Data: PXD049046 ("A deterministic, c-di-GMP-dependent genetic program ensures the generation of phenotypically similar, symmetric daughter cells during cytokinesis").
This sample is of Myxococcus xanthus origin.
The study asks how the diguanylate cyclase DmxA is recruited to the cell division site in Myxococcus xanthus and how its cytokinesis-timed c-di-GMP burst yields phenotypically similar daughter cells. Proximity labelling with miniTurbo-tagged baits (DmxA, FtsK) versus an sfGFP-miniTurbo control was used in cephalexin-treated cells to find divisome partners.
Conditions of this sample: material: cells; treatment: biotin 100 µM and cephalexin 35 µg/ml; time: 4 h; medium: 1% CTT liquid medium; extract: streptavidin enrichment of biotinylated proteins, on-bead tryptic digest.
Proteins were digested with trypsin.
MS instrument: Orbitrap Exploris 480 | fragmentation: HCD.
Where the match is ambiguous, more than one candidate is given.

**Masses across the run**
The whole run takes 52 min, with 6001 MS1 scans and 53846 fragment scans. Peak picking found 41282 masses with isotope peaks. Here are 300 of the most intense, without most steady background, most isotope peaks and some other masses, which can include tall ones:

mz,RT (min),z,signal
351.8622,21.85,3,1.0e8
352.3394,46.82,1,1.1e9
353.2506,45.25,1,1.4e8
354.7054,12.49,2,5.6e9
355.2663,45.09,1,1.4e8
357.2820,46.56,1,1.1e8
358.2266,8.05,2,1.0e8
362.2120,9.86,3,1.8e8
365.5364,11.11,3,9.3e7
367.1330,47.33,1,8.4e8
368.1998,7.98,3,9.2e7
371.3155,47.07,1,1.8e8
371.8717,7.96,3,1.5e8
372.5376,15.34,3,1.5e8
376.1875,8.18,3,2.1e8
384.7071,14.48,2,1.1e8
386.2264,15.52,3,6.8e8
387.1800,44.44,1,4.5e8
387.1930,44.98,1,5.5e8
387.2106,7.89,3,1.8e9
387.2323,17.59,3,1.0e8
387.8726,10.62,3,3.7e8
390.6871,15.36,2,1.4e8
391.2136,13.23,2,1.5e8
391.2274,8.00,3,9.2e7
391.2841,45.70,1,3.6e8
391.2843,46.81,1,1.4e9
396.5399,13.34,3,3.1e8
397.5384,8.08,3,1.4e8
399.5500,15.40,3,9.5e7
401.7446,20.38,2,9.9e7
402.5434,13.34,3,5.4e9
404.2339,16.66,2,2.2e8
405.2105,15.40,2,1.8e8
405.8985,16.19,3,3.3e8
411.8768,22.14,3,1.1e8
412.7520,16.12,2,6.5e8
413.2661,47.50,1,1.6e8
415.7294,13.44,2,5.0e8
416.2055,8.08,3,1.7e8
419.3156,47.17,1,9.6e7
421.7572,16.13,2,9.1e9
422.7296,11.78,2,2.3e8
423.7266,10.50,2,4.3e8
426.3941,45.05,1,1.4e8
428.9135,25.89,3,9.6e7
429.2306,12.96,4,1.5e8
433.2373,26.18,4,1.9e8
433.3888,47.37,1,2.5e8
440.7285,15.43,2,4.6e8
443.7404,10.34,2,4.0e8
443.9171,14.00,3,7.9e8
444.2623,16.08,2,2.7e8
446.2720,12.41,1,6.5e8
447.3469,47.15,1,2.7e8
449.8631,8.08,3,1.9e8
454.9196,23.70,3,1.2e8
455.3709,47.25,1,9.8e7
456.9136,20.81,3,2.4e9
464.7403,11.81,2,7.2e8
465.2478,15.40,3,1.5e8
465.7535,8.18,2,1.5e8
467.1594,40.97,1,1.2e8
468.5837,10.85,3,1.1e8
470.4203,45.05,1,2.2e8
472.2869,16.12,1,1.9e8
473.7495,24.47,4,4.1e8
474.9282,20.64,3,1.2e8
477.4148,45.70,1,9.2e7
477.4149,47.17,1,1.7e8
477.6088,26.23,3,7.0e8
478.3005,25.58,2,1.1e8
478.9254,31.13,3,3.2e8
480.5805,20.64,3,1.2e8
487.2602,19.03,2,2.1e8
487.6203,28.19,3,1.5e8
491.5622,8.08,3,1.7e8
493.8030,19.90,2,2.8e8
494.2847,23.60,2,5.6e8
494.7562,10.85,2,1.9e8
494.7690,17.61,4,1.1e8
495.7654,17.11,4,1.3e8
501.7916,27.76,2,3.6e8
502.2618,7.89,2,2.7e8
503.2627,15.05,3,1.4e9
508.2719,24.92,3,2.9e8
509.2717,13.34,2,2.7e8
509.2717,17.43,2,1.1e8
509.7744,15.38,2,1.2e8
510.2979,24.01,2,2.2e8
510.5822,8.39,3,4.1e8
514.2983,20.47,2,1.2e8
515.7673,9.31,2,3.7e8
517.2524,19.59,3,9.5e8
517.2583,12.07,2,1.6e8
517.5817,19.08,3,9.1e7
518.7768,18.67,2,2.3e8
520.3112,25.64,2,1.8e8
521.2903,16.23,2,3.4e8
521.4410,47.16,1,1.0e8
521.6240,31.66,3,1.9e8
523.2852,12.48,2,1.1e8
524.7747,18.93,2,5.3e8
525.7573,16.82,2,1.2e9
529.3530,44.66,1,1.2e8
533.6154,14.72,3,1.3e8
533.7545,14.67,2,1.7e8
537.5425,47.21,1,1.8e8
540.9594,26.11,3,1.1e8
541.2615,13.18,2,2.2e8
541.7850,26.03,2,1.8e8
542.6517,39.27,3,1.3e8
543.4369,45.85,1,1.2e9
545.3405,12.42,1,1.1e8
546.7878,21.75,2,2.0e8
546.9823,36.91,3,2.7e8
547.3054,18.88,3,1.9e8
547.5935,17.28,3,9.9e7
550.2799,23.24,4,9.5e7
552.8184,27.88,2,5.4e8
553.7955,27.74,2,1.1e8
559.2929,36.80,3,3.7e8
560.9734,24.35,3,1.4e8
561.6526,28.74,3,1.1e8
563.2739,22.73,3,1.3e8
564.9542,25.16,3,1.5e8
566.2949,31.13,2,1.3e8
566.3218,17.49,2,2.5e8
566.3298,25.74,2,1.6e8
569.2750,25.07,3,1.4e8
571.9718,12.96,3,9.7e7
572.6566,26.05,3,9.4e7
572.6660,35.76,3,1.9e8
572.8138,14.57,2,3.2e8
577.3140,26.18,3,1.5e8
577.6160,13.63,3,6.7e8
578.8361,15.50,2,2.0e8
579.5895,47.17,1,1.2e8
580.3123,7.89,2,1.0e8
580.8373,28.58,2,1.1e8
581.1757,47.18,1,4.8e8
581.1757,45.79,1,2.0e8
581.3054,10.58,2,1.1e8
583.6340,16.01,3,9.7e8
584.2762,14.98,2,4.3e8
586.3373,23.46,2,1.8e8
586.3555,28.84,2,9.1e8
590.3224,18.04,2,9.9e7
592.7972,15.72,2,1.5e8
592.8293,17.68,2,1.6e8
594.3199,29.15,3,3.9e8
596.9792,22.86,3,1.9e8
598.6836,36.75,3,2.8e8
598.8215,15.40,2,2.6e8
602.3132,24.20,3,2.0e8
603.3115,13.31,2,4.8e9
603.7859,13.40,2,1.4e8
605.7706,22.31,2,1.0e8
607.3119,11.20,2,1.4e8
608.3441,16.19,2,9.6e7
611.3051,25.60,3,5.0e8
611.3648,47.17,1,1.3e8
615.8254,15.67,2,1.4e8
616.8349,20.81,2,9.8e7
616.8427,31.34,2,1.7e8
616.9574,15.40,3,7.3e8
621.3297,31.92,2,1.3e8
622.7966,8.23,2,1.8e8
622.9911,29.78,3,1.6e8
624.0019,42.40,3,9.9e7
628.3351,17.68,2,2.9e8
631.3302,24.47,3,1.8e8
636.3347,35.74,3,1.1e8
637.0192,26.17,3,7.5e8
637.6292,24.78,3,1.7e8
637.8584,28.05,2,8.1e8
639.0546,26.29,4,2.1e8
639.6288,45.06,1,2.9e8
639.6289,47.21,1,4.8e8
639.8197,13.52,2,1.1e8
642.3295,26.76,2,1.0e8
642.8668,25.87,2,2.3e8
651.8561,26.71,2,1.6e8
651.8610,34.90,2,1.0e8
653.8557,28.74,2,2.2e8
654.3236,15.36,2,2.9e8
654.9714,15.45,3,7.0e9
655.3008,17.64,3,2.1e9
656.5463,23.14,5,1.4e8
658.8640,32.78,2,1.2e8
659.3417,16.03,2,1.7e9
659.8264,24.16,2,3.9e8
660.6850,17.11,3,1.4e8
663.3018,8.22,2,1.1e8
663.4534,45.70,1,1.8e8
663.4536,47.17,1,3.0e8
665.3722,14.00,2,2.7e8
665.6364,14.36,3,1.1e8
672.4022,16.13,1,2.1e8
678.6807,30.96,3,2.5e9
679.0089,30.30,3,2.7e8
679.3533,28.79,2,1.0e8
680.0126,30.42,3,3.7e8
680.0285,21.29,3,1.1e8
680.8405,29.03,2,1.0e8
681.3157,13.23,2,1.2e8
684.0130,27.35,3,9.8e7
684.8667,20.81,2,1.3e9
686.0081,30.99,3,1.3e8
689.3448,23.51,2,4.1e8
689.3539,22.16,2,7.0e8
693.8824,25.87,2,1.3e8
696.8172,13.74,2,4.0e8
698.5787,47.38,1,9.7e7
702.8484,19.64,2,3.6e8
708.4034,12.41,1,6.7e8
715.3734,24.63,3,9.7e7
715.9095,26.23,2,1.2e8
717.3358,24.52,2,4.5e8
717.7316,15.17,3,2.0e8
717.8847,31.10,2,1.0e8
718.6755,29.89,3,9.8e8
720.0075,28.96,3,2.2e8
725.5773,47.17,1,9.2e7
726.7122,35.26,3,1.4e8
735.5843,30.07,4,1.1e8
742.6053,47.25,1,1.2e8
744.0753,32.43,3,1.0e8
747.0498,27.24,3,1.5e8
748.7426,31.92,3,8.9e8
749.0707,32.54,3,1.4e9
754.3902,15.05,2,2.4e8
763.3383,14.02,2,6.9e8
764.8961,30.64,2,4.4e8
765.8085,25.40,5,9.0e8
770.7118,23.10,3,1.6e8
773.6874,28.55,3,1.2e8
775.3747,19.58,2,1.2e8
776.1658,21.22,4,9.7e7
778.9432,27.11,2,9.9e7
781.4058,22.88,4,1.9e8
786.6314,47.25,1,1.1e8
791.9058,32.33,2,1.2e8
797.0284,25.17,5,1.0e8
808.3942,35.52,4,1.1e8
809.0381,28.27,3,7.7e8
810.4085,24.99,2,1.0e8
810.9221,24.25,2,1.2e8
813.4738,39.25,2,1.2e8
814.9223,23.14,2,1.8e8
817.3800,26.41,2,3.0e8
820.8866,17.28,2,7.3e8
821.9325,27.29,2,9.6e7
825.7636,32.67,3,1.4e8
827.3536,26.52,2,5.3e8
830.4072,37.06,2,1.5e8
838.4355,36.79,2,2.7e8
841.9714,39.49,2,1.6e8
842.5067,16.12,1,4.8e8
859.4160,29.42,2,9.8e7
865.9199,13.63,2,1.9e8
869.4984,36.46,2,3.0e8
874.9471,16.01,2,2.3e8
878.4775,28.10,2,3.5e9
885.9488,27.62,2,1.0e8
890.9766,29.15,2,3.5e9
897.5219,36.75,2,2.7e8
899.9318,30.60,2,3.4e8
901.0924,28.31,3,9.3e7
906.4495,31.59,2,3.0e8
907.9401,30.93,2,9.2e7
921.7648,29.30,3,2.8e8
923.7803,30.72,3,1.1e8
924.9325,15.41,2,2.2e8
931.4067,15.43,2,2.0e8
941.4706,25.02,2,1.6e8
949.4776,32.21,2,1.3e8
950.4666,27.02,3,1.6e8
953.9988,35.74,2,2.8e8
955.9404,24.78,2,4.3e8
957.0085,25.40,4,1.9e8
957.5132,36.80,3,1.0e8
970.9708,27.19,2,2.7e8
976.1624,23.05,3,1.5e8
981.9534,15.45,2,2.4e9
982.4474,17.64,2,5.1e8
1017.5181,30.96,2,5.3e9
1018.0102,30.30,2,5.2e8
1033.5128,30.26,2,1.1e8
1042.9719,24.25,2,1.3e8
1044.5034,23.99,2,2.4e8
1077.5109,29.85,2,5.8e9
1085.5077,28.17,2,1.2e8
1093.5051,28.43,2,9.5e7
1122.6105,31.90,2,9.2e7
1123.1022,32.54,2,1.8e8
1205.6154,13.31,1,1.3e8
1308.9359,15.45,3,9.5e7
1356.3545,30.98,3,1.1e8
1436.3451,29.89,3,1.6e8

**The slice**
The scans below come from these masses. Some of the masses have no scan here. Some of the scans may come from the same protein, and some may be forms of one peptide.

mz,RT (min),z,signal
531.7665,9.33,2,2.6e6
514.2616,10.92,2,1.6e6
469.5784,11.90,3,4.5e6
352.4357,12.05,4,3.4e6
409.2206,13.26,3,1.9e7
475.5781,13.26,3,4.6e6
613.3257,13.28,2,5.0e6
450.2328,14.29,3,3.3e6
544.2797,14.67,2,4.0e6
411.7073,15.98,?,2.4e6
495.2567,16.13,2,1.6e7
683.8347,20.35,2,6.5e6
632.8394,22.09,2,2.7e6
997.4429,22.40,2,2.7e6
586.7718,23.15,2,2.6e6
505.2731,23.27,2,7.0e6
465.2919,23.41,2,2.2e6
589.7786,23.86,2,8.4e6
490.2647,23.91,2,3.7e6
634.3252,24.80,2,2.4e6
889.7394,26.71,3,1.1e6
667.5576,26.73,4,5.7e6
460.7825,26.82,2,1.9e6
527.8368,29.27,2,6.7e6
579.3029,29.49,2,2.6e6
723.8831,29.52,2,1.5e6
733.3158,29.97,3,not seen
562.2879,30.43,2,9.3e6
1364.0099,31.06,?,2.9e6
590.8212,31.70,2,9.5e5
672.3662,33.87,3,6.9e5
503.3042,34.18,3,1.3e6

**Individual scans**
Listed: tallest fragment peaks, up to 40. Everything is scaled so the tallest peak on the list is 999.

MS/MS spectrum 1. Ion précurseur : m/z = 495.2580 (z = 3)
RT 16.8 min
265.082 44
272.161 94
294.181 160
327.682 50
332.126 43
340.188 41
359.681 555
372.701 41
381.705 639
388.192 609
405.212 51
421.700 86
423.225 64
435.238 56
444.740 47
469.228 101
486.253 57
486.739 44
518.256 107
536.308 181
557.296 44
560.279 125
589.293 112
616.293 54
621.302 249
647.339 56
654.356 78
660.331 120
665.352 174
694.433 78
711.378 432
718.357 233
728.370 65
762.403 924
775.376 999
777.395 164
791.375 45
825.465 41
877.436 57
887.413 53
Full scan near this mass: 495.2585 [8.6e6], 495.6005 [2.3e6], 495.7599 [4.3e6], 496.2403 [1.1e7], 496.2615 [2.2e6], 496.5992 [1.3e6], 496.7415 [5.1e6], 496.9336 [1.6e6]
Rank 1: not identified
Some peaks fit a peptide that may have been co-isolated: NDPELEFK, 2+, precursor 496.24. Ions: y2 294.181, y3 423.225, y4 536.308, y5 665.352, y6 762.403, y7 877.436

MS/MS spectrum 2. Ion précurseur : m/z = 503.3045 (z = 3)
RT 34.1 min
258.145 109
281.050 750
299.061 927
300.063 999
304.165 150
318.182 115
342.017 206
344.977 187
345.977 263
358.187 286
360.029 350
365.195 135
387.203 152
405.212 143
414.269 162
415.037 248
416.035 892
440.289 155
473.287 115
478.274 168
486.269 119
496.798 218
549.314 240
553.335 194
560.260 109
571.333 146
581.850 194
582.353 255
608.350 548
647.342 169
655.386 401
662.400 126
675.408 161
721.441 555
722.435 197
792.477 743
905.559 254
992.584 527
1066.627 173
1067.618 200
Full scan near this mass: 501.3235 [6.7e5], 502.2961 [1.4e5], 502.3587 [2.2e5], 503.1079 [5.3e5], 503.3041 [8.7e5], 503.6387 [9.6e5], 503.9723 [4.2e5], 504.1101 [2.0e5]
Rank 1: VVFGLSLALGHGLPK
Confidence in the match: 99%
Not ruled out: none
Fragment assignments:
258.145,internal-GLS
304.165,internal-VFG
318.182,internal-FGL
365.195,internal-LGHG
405.212,internal-FGLS
414.269,y4
496.798,y10++
553.335,y11++
581.850,y12++
582.353,y12++ M+1
608.350,y6
655.386,y13++
721.441,y7
792.477,y8
905.559,y9
992.584,y10

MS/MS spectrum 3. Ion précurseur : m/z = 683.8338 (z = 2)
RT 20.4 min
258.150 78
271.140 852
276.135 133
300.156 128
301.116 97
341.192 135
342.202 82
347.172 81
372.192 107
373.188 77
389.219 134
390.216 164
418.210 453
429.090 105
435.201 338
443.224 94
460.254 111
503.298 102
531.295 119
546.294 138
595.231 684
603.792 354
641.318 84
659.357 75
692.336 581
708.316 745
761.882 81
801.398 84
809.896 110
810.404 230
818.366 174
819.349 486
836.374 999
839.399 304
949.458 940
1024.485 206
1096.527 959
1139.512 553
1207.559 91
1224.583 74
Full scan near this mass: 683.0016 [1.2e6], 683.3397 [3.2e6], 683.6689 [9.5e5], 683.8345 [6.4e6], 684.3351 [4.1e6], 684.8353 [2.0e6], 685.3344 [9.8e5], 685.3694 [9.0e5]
Rank 1: AAQFIQLC[Carbamidomethyl]C[Carbamidomethyl]QK
Confidence in the match: 99%
Not ruled out: none
Fragment assignments:
271.140,b3
276.135,internal-QF
347.172,internal-AQF
389.219,internal-QFI
390.216,a4
418.210,b4
435.201,y3
460.254,internal-AQFI
503.298,a5
531.295,b5
595.231,y4
659.357,b6
708.316,y5
819.349,y6-NH3
836.374,y6
949.458,y7
1096.527,y8
1207.559,y9-NH3
1224.583,y9
Probable co-eluting peptide: LIDGQFPEYQR, 2+, precursor 683.34. Ions: b3 342.202, y5 692.336, y6 839.399, y8 1024.485, y9 1139.512

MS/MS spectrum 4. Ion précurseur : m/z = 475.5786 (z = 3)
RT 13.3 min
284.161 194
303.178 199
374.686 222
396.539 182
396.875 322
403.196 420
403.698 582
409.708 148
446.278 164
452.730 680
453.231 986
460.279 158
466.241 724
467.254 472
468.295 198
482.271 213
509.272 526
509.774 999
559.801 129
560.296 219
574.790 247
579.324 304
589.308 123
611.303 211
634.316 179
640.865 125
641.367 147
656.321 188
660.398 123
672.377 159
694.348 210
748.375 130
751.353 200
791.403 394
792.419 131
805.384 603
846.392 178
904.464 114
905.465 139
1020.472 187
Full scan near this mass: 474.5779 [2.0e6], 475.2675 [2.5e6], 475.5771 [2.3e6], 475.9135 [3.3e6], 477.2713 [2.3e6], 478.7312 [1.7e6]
Rank 1: LYKNDPDIYQR
Confidence in the match: 99%
Not ruled out: none
Fragment assignments:
303.178,y2
466.241,y3
574.790,y9++
579.324,y4
634.316,b5
656.321,y10++
694.348,y5
791.403,y6
846.392,b7
1020.472,y8

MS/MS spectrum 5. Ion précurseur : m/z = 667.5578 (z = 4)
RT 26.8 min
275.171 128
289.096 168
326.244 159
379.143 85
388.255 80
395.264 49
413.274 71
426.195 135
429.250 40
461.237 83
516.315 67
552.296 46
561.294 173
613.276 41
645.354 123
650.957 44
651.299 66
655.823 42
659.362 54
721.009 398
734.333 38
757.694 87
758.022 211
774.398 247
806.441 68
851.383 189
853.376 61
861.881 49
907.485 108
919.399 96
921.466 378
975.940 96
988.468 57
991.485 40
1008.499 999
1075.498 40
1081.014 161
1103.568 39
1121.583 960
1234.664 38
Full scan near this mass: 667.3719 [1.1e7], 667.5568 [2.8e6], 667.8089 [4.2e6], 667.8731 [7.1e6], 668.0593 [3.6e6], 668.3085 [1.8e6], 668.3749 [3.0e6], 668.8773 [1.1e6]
Rank 1: AFC[Carbamidomethyl]QPIIDQFDKESHPFNC[Carbamidomethyl]SAR
Confidence in the match: 90%
Not ruled out: none
Fragment assignments:
379.143,b3
426.195,y7++
650.957,y16+++
721.009,y18+++
851.383,y7
853.376,y14-NH3++
861.881,y14++
919.399,y15++
975.940,y16++
1081.014,y18++
Probable co-eluting peptide: VIISFEEQLAGK, 2+, precursor 667.37. Ions: y3 275.171, b3 326.244, y4 388.255, b4 413.274, y5 516.315, y6 645.354, y7 774.398, y8 921.466, y9 1008.499, y10 1121.583, y11 1234.664

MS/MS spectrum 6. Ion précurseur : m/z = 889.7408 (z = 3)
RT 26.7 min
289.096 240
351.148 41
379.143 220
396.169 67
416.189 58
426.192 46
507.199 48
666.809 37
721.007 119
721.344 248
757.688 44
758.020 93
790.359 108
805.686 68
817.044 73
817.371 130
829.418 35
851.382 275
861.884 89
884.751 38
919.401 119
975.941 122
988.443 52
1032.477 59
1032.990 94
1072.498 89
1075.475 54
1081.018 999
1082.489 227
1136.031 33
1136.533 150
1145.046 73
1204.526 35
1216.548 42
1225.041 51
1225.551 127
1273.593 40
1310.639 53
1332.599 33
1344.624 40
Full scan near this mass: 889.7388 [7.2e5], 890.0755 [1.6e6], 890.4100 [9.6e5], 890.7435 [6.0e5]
Same neutral mass as scan 5, at another charge and at about the same time. Recurring here: that scan's b3, y7, y7++, y14++, y15++, y16++ and y18++.
Rank 1: AFC[Carbamidomethyl]QPIIDQFDKESHPFNC[Carbamidomethyl]SAR
Confidence in the match: 99%
Not ruled out: none
Fragment assignments:
289.096,internal-C[Carbamidomethyl]Q
351.148,a3
379.143,b3
426.192,y7++
507.199,b4
666.809,y11++
817.044,y20+++
817.371,y20+++ M+1
851.382,y7
861.884,y14++
919.401,y15++
975.941,y16++
988.443,y8
1032.477,y17++
1072.498,y18-NH3++
1075.475,y9
1081.018,y18++
1136.031,y19-H2O++
1136.533,y19-NH3++
1145.046,y19++
1204.526,y10
1216.548,y20-NH3++
1225.041,y20++
1225.551,y20++ M+1
1332.599,y11

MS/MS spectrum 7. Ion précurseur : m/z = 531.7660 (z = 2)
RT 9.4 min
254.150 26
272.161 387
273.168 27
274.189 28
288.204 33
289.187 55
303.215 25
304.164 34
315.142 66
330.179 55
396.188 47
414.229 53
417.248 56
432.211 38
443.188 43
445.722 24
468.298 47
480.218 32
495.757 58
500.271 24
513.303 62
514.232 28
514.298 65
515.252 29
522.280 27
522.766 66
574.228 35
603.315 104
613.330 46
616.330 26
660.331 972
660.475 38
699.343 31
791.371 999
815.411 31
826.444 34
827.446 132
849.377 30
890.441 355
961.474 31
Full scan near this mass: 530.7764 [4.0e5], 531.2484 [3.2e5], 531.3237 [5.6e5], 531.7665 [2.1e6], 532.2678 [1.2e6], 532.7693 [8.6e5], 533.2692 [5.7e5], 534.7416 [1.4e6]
Rank 1: TAVMGGEQAAK
Confidence in the match: 99%
Not ruled out: none
Fragment assignments:
254.150,b3-H2O
272.161,b3
289.187,y3
396.188,y8++
417.248,y4
445.722,y9++
522.766,precursor-H2O++
603.315,y6
660.331,y7
791.371,y8
890.441,y9
961.474,y10

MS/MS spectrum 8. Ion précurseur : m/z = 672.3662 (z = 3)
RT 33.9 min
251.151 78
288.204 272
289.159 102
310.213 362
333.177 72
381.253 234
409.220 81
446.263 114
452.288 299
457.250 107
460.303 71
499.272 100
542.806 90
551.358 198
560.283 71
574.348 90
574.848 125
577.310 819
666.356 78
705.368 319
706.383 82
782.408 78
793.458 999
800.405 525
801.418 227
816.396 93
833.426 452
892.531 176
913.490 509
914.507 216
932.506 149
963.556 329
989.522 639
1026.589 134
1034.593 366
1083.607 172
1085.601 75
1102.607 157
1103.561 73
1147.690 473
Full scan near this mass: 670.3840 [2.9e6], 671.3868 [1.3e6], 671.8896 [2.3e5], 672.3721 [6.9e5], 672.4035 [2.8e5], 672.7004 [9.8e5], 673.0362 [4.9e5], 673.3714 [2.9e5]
Rank 1: LHFTPGFIIGVQQPASFR
Confidence in the match: 70%
Not ruled out: LHFTPGFILGVQQPASFR (30%)
The I/L forms fit the peaks equally well.
Fragment assignments (best match):
251.151,b2
289.159,y5++
409.220,y3
457.250,b8++
499.272,b4
542.806,y10-H2O++
560.283,y5-NH3
577.310,y5
666.356,precursor-H2O+++
705.368,y6
782.408,b7-H2O
800.405,b7
816.396,y7-NH3
833.426,y7
913.490,b8
932.506,y8
989.522,y9
1026.589,b9
1083.607,b10
1102.607,y10

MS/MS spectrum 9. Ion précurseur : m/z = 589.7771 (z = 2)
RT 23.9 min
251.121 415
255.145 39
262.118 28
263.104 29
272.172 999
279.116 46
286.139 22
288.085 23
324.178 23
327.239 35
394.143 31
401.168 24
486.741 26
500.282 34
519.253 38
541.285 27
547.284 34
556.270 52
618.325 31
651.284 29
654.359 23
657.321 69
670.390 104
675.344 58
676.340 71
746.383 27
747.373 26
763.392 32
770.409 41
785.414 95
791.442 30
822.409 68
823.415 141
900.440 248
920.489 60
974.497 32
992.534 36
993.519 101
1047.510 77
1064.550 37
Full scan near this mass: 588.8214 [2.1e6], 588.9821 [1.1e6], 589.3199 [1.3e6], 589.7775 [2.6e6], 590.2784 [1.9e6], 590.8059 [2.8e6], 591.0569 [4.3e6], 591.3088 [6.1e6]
Rank 1: MFDDGLIDPR
Confidence in the match: 99%
Not ruled out: none
Fragment assignments:
251.121,a2
255.145,y2-NH3
263.104,internal-FD
272.172,y2
279.116,b2
286.139,internal-DGL
394.143,b3
401.168,internal-DDGL
500.282,y4
670.390,y6
785.414,y7
900.440,y8
1047.510,y9

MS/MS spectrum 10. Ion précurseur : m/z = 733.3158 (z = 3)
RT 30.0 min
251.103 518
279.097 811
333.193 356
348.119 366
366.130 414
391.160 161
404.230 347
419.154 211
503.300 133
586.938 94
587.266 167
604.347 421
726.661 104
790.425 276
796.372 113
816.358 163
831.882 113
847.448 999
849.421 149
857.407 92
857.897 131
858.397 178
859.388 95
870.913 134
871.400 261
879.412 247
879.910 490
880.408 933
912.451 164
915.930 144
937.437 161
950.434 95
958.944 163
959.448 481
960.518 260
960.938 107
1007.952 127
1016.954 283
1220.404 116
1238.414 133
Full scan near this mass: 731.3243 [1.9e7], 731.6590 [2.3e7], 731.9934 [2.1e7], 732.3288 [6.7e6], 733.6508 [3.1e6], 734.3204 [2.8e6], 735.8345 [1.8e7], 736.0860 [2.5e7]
Rank 1: unassigned

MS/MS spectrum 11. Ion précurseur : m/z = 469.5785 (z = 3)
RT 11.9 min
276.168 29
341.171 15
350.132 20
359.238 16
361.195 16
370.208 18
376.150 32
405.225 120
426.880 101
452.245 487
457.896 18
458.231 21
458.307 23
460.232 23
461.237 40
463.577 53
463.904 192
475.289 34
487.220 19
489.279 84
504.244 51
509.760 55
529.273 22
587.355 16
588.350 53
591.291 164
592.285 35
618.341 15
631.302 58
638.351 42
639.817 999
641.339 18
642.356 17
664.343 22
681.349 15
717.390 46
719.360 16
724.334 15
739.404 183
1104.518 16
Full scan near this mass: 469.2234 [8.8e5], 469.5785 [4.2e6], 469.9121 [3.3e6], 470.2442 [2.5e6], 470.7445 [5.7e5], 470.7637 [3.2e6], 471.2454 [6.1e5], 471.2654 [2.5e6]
Rank 1: KPYDC[Carbamidomethyl]REVIAR
Confidence in the match: 99%
Not ruled out: none
Fragment assignments:
359.238,y3
376.150,internal-PYD
426.880,y10+++
452.245,y7++
458.307,y4
463.577,precursor-H2O+++
463.904,precursor-NH3+++
487.220,b4-NH3
504.244,b4
509.760,y8++
587.355,y5
591.291,y9++
631.302,y10-NH3++
639.817,y10++

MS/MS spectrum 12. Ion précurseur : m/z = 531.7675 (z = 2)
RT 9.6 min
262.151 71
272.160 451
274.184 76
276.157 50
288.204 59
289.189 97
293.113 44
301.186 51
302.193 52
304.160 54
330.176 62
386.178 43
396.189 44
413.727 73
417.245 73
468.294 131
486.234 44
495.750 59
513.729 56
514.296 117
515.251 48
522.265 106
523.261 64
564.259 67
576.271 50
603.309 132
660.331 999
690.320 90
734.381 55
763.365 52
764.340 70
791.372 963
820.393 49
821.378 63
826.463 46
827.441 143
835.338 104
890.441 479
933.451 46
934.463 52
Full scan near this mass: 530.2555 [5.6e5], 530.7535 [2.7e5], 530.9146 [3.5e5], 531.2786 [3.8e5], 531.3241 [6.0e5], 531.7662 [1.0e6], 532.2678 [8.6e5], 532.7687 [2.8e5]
The same precursor as scan 7 and at about the same time. The peaks in common include that scan's b3, y3, y4, y6, y7, y8, y8++ and y9.
Rank 1: TAVMGGEQAAK
Confidence in the match: 99%
Not ruled out: none
Fragment assignments:
272.160,b3
289.189,y3
396.189,y8++
417.245,y4
603.309,y6
660.331,y7
791.372,y8
890.441,y9

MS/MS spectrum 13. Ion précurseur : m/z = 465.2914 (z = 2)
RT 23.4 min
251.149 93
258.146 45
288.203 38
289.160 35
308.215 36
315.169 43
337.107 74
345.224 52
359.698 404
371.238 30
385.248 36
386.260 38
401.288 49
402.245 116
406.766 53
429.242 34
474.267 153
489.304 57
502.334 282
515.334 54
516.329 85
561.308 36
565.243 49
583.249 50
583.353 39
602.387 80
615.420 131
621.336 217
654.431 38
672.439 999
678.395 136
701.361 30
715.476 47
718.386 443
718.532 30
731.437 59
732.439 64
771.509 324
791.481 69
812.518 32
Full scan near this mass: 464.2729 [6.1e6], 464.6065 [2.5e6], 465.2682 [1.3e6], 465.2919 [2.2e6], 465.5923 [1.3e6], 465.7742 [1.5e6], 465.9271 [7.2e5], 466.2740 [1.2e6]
Rank 1: SAVGLTLIR
Confidence in the match: 99%
Not ruled out: none
Fragment assignments:
258.146,b3
288.203,y2
308.215,y5++
315.169,b4
385.248,internal-GLTL
386.260,y7++
401.288,y3
502.334,y4
615.420,y5
654.431,y6-H2O
672.439,y6
771.509,y7

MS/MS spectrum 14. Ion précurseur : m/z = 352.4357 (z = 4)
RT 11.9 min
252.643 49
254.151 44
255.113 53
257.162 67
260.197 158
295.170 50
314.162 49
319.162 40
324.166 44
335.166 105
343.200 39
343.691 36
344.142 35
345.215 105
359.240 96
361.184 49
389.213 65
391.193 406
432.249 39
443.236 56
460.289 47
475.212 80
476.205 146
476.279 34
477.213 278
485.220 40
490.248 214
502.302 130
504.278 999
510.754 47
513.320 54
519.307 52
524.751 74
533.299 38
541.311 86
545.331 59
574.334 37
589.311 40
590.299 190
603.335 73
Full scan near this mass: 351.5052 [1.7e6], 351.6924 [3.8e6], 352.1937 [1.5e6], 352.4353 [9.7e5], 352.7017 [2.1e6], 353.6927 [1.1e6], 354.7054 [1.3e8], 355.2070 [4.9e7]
Rank 1: KPYDC[Carbamidomethyl]REVIAR
Confidence in the match: 85%
Not ruled out: other (15%)
Fragment assignments:
359.240,y3
389.213,b3
443.236,y7-H2O++
475.212,b7++
524.751,b8++

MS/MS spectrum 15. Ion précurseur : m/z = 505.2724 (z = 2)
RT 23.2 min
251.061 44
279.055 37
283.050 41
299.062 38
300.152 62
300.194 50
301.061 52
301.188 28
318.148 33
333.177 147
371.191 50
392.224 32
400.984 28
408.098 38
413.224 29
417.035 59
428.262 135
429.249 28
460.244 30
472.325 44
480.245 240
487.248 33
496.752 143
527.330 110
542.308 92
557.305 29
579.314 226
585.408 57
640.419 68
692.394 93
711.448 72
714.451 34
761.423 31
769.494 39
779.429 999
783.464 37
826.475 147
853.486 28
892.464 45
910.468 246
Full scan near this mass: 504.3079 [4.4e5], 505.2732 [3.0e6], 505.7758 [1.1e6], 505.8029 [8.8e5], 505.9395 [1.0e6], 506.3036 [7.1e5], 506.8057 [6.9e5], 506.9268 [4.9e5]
Rank 1: VMSIVFGEK
Confidence in the match: 99%
Not ruled out: none
Fragment assignments:
300.194,internal-SIV
318.148,b3
333.177,y3
413.224,b4-H2O
480.245,y4
579.314,y5
692.394,y6
761.423,y7-H2O
779.429,y7
892.464,y8-H2O
910.468,y8
Probable co-eluting peptide: ALDALVPVGR, 2+, precursor 505.80. Ions: b4 371.191, y4 428.262, y5 527.330, y7 711.448, y8 826.475

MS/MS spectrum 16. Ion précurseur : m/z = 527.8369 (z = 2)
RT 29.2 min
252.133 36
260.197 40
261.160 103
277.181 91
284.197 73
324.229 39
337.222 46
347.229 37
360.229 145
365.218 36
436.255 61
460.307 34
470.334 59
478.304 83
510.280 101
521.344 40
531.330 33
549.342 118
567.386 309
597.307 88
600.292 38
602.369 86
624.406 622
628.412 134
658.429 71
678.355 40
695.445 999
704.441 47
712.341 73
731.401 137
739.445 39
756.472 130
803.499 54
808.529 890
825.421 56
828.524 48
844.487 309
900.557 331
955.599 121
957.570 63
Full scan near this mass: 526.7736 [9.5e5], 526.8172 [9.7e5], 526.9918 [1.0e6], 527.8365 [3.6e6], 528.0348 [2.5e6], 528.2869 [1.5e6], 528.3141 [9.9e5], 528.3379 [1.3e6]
Rank 1: VFLAGPPLLK
Confidence in the match: 99%
Not ruled out: none
Fragment assignments:
260.197,y2
261.160,internal-FL
284.197,y5++
324.229,internal-PLL
360.229,b3
365.218,internal-GPPL
470.334,y4
478.304,y9++
567.386,y5
624.406,y6
695.445,y7
808.529,y8
955.599,y9
Probable co-eluting peptide: GPPVMLISLK, 2+, precursor 527.82. Ions: b3 252.133, y3 347.229, y6 704.441, y8 900.557

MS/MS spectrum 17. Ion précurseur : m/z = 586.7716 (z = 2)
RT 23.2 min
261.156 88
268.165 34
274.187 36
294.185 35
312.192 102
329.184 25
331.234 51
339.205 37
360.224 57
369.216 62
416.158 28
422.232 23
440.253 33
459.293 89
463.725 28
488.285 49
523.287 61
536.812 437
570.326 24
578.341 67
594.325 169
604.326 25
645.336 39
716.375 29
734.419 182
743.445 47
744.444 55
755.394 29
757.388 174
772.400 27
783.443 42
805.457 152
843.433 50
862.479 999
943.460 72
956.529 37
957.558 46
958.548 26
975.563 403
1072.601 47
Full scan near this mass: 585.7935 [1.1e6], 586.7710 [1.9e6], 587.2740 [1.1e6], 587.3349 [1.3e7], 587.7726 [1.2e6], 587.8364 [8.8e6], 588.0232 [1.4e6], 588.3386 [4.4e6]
Rank 1: DNWYAYVGGK
Confidence in the match: 99%
Not ruled out: none
Fragment assignments:
261.156,y3
360.224,y4
416.158,b3
463.725,y8-NH3++
523.287,y5
594.325,y6
757.388,y7
943.460,y8
Probable co-eluting peptide: TPIGAFQGALAK, 2+, precursor 587.33. Ions: b3 312.192, y3 331.234, b4 369.216, b5 440.253, y5 459.293, y7 734.419, b8 772.400, y8 805.457, b9 843.433, y9 862.479, y10 975.563

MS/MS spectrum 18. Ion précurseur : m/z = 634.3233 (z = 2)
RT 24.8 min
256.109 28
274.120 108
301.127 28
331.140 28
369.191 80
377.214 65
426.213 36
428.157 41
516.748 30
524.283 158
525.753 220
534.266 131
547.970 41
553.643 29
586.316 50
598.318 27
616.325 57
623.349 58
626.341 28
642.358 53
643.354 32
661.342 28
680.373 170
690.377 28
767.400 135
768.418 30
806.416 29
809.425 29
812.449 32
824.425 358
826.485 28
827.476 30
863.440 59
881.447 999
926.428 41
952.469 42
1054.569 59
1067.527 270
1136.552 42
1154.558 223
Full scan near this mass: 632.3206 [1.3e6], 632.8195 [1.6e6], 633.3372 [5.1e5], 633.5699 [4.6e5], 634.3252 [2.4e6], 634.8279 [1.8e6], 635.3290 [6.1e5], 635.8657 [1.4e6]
Rank 1: ISWGGSGVFTTR
Confidence in the match: 99%
Not ruled out: none
Fragment assignments:
256.109,internal-SW-H2O
274.120,internal-SW
301.127,internal-WGG
331.140,internal-SWG
369.191,b3-H2O
377.214,y3
426.213,b4-H2O
524.283,y4
525.753,y10-NH3++
534.266,y10++
623.349,y5
680.373,y6
767.400,y7
806.416,y8-H2O
824.425,y8
863.440,y9-H2O
881.447,y9
1067.527,y10
1136.552,y11-H2O
1154.558,y11

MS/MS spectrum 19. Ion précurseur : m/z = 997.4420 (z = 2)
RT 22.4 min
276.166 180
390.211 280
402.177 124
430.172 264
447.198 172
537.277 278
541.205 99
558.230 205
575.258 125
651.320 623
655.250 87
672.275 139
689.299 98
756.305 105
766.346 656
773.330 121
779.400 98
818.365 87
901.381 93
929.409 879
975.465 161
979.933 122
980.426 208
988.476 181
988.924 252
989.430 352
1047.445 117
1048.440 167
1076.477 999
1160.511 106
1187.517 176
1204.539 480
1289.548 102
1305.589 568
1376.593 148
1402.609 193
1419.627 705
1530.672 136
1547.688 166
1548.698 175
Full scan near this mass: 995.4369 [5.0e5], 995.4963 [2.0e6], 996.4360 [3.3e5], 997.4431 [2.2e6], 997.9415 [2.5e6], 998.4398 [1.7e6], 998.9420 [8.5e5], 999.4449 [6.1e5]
Rank 1: FGAGNQNTQFYDNFNTR
Confidence in the match: 99%
Not ruled out: none
Fragment assignments:
276.166,y2
390.211,y3
430.172,b5-NH3
447.198,b5
537.277,y4
558.230,b6-NH3
575.258,b6
651.320,y5
672.275,b7-NH3
689.299,b7
766.346,y6
901.381,b9-NH3
929.409,y7
988.924,precursor-NH3++
989.430,precursor-NH3++ M+1
1048.440,b10-NH3
1076.477,y8
1187.517,y9-NH3
1204.539,y9
1305.589,y10
1402.609,y11-NH3
1419.627,y11
1530.672,y12-NH3
1547.688,y12
1548.698,y12 M+1

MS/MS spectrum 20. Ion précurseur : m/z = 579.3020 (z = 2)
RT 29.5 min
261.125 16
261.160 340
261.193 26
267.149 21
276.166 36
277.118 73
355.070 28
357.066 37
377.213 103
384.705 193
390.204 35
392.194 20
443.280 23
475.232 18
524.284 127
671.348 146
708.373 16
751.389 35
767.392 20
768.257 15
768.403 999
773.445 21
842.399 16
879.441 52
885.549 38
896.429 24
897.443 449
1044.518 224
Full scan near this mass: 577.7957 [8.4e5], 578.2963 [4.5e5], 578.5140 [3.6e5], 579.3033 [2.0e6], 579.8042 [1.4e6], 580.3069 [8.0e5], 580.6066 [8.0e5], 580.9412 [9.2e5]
Rank 1: IFEPFFTTR
Confidence in the match: 95%
Not ruled out: none
Fragment assignments:
261.160,b2
276.166,y2
277.118,internal-FE
377.213,y3
384.705,y6++
390.204,b3
392.194,internal-PFF
524.284,y4
671.348,y5
751.389,y6-NH3
768.403,y6
879.441,y7-H2O
897.443,y7
1044.518,y8

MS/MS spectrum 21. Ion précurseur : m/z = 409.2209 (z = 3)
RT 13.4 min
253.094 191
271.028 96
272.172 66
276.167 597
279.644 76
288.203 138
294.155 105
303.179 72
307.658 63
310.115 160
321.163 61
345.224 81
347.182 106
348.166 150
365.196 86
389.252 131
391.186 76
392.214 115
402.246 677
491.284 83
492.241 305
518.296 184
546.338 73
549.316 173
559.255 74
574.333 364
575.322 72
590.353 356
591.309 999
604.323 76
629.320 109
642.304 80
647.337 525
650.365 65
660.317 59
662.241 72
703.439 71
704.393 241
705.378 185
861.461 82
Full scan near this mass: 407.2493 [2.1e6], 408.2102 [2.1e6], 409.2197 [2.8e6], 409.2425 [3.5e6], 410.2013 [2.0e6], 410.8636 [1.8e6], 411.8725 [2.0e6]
Rank 1: QVHPNTFGVAR
Confidence in the match: 99%
Not ruled out: none
Fragment assignments:
279.644,b5-H2O++
345.224,y3
347.182,b3-H2O
348.166,b3-NH3
365.196,b3
402.246,y4
549.316,y5
650.365,y6
660.317,b6-NH3
861.461,y8

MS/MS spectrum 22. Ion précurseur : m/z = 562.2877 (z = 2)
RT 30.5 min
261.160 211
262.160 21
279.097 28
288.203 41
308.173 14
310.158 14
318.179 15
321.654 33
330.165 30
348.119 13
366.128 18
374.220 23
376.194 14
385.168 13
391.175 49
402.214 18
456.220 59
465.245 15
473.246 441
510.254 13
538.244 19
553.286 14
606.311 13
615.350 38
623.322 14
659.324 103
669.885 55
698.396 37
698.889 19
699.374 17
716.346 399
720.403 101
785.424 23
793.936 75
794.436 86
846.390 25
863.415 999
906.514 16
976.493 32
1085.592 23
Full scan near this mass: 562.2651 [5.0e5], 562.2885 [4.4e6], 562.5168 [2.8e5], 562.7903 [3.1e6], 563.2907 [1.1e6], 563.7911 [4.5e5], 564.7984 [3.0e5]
Rank 1: FIFGWPNSR
Confidence in the match: 99%
Not ruled out: none
Fragment assignments:
261.160,b2
318.179,internal-IFG
321.654,y5-NH3++
330.165,y5++
376.194,y3
391.175,internal-FGW
456.220,y4-NH3
465.245,b4
473.246,y4
553.286,precursor-H2O++
659.324,y5
716.346,y6
846.390,y7-NH3
863.415,y7
976.493,y8

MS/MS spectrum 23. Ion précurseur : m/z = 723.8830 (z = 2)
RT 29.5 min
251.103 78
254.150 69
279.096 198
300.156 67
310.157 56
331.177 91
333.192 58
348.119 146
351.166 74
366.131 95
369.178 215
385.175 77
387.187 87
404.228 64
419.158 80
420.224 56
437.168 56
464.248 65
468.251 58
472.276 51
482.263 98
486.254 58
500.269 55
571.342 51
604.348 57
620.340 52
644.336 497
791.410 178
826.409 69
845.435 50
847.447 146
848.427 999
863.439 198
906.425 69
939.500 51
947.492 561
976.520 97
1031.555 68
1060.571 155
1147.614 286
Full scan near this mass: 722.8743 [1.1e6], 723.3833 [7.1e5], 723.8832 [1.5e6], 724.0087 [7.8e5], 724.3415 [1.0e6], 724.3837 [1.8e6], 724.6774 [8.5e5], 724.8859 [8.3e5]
Rank 1: EGISLVGFPVSADR
Confidence in the match: 90%
Not ruled out: none
Fragment assignments:
300.156,b3
369.178,b4-H2O
387.187,b4
472.276,a5
482.263,b5-H2O
500.269,b5
644.336,y6
791.410,y7
848.427,y8
947.492,y9
1060.571,y10
1147.614,y11

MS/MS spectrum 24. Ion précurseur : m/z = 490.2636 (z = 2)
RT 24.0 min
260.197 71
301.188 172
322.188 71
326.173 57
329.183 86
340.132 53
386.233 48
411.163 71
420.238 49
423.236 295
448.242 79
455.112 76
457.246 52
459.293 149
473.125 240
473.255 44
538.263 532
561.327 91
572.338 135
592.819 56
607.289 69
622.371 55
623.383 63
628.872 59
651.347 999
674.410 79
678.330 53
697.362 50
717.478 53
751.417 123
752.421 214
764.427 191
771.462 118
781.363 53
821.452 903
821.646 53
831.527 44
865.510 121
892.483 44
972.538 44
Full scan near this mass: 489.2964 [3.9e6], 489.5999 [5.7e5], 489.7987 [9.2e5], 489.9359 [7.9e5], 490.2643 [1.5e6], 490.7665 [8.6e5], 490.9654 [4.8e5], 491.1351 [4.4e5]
Rank 1: SAGLLDTFR
Confidence in the match: 99%
Not ruled out: none
Fragment assignments:
301.188,a4
322.188,y2
326.173,y5++
329.183,b4
423.236,y3
538.263,y4
651.347,y5
764.427,y6
821.452,y7
892.483,y8
Probable co-eluting peptide: SHDALTAPLLSVDK, 3+, precursor 489.60. Ions: b4 411.163, y4 448.242, y5 561.327, y6 674.410, y7 771.462

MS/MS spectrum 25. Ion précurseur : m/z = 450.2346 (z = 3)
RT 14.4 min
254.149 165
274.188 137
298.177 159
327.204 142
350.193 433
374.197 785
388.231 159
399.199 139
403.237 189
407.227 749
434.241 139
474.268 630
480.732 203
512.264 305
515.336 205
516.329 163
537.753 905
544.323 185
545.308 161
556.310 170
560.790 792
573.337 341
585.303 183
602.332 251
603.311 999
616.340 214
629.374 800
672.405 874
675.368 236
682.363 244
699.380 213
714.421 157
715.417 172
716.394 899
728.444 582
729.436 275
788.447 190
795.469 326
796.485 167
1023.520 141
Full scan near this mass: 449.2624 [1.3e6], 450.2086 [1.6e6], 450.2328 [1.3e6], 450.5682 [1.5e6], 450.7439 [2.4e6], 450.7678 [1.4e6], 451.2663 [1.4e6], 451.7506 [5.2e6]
Rank 1: IDPGSESFKVNR
Confidence in the match: 90%
Not ruled out: none
Fragment assignments:
298.177,a3
374.197,y10+++
388.231,y3
512.264,y9++
516.329,y4
560.790,y10++
1023.520,y9

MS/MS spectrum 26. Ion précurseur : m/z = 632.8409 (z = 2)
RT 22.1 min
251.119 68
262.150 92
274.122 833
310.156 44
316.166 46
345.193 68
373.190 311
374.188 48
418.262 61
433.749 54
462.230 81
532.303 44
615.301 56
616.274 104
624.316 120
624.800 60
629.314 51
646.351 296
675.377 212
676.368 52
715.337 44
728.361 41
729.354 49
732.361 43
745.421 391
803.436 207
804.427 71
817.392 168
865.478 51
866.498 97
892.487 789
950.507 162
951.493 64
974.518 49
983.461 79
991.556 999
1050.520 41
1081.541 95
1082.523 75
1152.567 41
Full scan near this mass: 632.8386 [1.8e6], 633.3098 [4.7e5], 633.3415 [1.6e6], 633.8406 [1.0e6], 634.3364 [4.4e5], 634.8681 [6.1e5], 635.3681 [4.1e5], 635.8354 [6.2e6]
Rank 1: C[Carbamidomethyl]IVFVNNSAIK
Confidence in the match: 99%
Not ruled out: none
Fragment assignments:
274.122,b2
345.193,a3
373.190,b3
418.262,y4
532.303,y5
646.351,y6
745.421,y7
892.487,y8
991.556,y9

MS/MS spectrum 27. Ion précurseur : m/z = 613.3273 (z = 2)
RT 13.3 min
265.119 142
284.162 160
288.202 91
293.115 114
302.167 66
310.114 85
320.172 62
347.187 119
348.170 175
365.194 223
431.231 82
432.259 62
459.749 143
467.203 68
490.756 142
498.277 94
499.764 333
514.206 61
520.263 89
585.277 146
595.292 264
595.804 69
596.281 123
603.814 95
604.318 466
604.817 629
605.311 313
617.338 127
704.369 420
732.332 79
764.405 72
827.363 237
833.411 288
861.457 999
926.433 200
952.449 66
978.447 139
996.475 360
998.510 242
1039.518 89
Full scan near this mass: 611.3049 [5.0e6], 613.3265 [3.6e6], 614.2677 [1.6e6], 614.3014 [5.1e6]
Rank 1: QVHPNTFGVAR
Confidence in the match: 90%
Not ruled out: none
Fragment assignments:
347.187,b3-H2O
348.170,b3-NH3
365.194,b3
431.231,y8++
490.756,b9++
499.764,y9++
604.318,precursor-H2O++
604.817,precursor-NH3++
764.405,y7
861.457,y8
998.510,y9

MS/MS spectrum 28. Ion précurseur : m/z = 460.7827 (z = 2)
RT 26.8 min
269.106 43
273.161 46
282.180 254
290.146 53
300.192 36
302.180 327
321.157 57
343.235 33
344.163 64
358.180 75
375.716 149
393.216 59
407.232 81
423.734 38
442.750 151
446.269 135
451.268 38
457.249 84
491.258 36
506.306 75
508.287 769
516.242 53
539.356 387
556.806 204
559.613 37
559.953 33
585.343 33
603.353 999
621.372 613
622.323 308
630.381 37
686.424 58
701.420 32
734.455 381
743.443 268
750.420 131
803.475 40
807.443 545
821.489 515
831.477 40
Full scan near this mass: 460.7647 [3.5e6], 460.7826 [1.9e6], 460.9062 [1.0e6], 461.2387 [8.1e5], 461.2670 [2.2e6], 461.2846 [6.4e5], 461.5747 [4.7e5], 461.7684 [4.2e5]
Rank 1: VSLLGLYR
Confidence in the match: 99%
Not ruled out: none
Fragment assignments:
282.180,b3-H2O
300.192,b3
321.157,y2-NH3
451.268,y3
491.258,y4-NH3
508.287,y4
621.372,y5
734.455,y6
803.475,y7-H2O
821.489,y7

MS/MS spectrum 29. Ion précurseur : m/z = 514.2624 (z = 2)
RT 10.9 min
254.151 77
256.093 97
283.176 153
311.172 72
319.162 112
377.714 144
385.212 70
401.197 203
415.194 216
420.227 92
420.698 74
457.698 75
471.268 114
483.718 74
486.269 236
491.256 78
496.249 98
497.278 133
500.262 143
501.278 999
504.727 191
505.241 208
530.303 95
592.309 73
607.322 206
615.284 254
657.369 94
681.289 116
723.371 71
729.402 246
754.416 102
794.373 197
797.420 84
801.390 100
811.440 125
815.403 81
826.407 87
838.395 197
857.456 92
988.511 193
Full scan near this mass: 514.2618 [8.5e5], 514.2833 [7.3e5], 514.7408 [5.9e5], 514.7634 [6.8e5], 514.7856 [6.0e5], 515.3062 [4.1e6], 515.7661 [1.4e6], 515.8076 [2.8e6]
Rank 1: DTGPGVPGTAR
Confidence in the match: 90%
Not ruled out: none
Fragment assignments:
254.151,internal-PGV
256.093,b3-H2O
311.172,internal-GPGV
377.714,y8++
501.278,y5
657.369,y7
754.416,y8
811.440,y9

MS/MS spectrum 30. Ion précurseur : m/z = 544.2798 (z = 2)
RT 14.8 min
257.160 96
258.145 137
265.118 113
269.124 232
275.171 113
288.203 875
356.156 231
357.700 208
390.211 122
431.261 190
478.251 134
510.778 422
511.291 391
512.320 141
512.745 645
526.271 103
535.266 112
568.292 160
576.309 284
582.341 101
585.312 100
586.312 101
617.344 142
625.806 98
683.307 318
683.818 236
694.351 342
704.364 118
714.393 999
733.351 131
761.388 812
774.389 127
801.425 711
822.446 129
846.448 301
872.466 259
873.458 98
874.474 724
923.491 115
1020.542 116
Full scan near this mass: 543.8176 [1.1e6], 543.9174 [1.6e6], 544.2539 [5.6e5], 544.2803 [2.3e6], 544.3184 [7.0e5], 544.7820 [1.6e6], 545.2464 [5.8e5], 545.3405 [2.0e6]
Rank 1: GGTASPWGVQK
Confidence in the match: 99%
Not ruled out: none
Fragment assignments:
257.160,y2-H2O
258.145,y2-NH3
269.124,b4-H2O
275.171,y2
356.156,b5-H2O
357.700,y6++
431.261,y4
478.251,y9-H2O++
617.344,y5
714.393,y6
801.425,y7
872.466,y8
Probable co-eluting peptide: TYDDDPTKYQDLR, 3+, precursor 543.92. Ions: b2 265.118, y2 288.203, y5 694.351, y6 822.446, y7 923.491, y8 1020.542

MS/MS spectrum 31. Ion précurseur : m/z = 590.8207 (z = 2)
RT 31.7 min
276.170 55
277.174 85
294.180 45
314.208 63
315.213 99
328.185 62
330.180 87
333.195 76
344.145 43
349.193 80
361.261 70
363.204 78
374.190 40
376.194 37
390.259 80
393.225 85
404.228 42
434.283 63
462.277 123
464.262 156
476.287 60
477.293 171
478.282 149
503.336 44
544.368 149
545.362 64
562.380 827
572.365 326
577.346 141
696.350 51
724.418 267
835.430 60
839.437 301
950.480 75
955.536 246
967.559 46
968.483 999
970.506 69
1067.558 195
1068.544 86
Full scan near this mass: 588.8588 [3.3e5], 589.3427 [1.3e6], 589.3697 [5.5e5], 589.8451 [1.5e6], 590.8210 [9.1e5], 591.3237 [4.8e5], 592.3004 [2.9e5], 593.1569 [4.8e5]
Rank 1: IVEDFLAFAR
Confidence in the match: 99%
Not ruled out: none
Fragment assignments:
314.208,a3
344.145,internal-VED
376.194,y3-NH3
393.225,y3
464.262,y4
577.346,y5
724.418,y6
839.437,y7
950.480,y8-H2O
968.483,y8
1067.558,y9

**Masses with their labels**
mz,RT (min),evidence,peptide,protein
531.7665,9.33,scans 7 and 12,TAVMGGEQAAK,accB
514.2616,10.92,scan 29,DTGPGVPGTAR,sasS
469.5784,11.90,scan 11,KPYDC[Carbamidomethyl]REVIAR,accB
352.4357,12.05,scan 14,KPYDC[Carbamidomethyl]REVIAR,accB
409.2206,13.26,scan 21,QVHPNTFGVAR,accB
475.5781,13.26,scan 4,LYKNDPDIYQR,Uncharacterized protein (A0A7Y4MRJ1)
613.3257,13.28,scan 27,QVHPNTFGVAR,accB
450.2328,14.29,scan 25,IDPGSESFKVNR,accB
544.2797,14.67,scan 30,GGTASPWGVQK,accB
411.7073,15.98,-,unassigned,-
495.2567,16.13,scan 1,unassigned,-
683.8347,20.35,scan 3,AAQFIQLC[Carbamidomethyl]C[Carbamidomethyl]QK,accB
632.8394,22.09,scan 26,C[Carbamidomethyl]IVFVNNSAIK,accB
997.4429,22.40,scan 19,FGAGNQNTQFYDNFNTR,Uncharacterized protein (A0A7Y4MRJ1)
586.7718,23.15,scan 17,DNWYAYVGGK,Uncharacterized protein (A0A7Y4MRJ1)
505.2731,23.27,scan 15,VMSIVFGEK,accB
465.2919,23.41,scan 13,SAVGLTLIR,Quinol oxidase (A0AAE6G352)
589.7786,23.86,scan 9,MFDDGLIDPR,accB
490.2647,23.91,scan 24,SAGLLDTFR,Uncharacterized protein (A0AAE6FW27)
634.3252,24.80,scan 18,ISWGGSGVFTTR,Uncharacterized protein (A0A7Y4MRJ1)
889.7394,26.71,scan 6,AFC[Carbamidomethyl]QPIIDQFDKESHPFNC[Carbamidomethyl]SAR,accB
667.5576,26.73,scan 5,AFC[Carbamidomethyl]QPIIDQFDKESHPFNC[Carbamidomethyl]SAR,accB
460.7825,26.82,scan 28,VSLLGLYR,Uncharacterized protein (A0A7Y4MRJ1)
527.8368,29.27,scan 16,VFLAGPPLLK,accB
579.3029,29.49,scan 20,IFEPFFTTR,sasS
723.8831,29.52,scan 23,EGISLVGFPVSADR,Uncharacterized protein (A0A7Y4MRJ1)
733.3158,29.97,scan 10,unassigned,-
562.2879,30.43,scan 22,FIFGWPNSR,accB
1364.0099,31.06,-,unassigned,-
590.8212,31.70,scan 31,IVEDFLAFAR,sasS
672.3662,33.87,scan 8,LHFTPGFIIGVQQPASFR (I or L uncertain),Uncharacterized protein (A0A7Y4MRJ1)
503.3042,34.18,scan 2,VVFGLSLALGHGLPK,Quinol oxidase (A0AAE6G352)

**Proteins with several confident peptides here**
- Scans 2 and 13: 2 peptides of Quinol oxidase (BHS09_25855, A0AAE6G352). These scans cover residues 5-28 of its 129 residues.
- Scans 3, 5, 6, 7, 9, 11, 12, 14, 15, 16, 21, 22, 25, 26, 27 and 30: 12 peptides of Acetyl-CoA carboxylase carboxyltransferase (accB, Q9FAF6). These scans cover residues 8-19, 105-126, 210-219, 299-309, 356-366, 433-461, 476-507 and 527-537 of its 538 residues.
- Scans 4, 8, 17, 18, 19, 23 and 28: 7 peptides of Uncharacterized protein (HNV28_17270, A0A7Y4MRJ1). These scans cover residues 51-67, 130-143, 152-163, 179-188, 269-279, 335-342 and 383-400 of its 508 residues.
- Scans 20, 29 and 31: 3 peptides of histidine kinase (sasS, O52223). These scans cover residues 327-336, 423-433 and 436-444 of its 497 residues.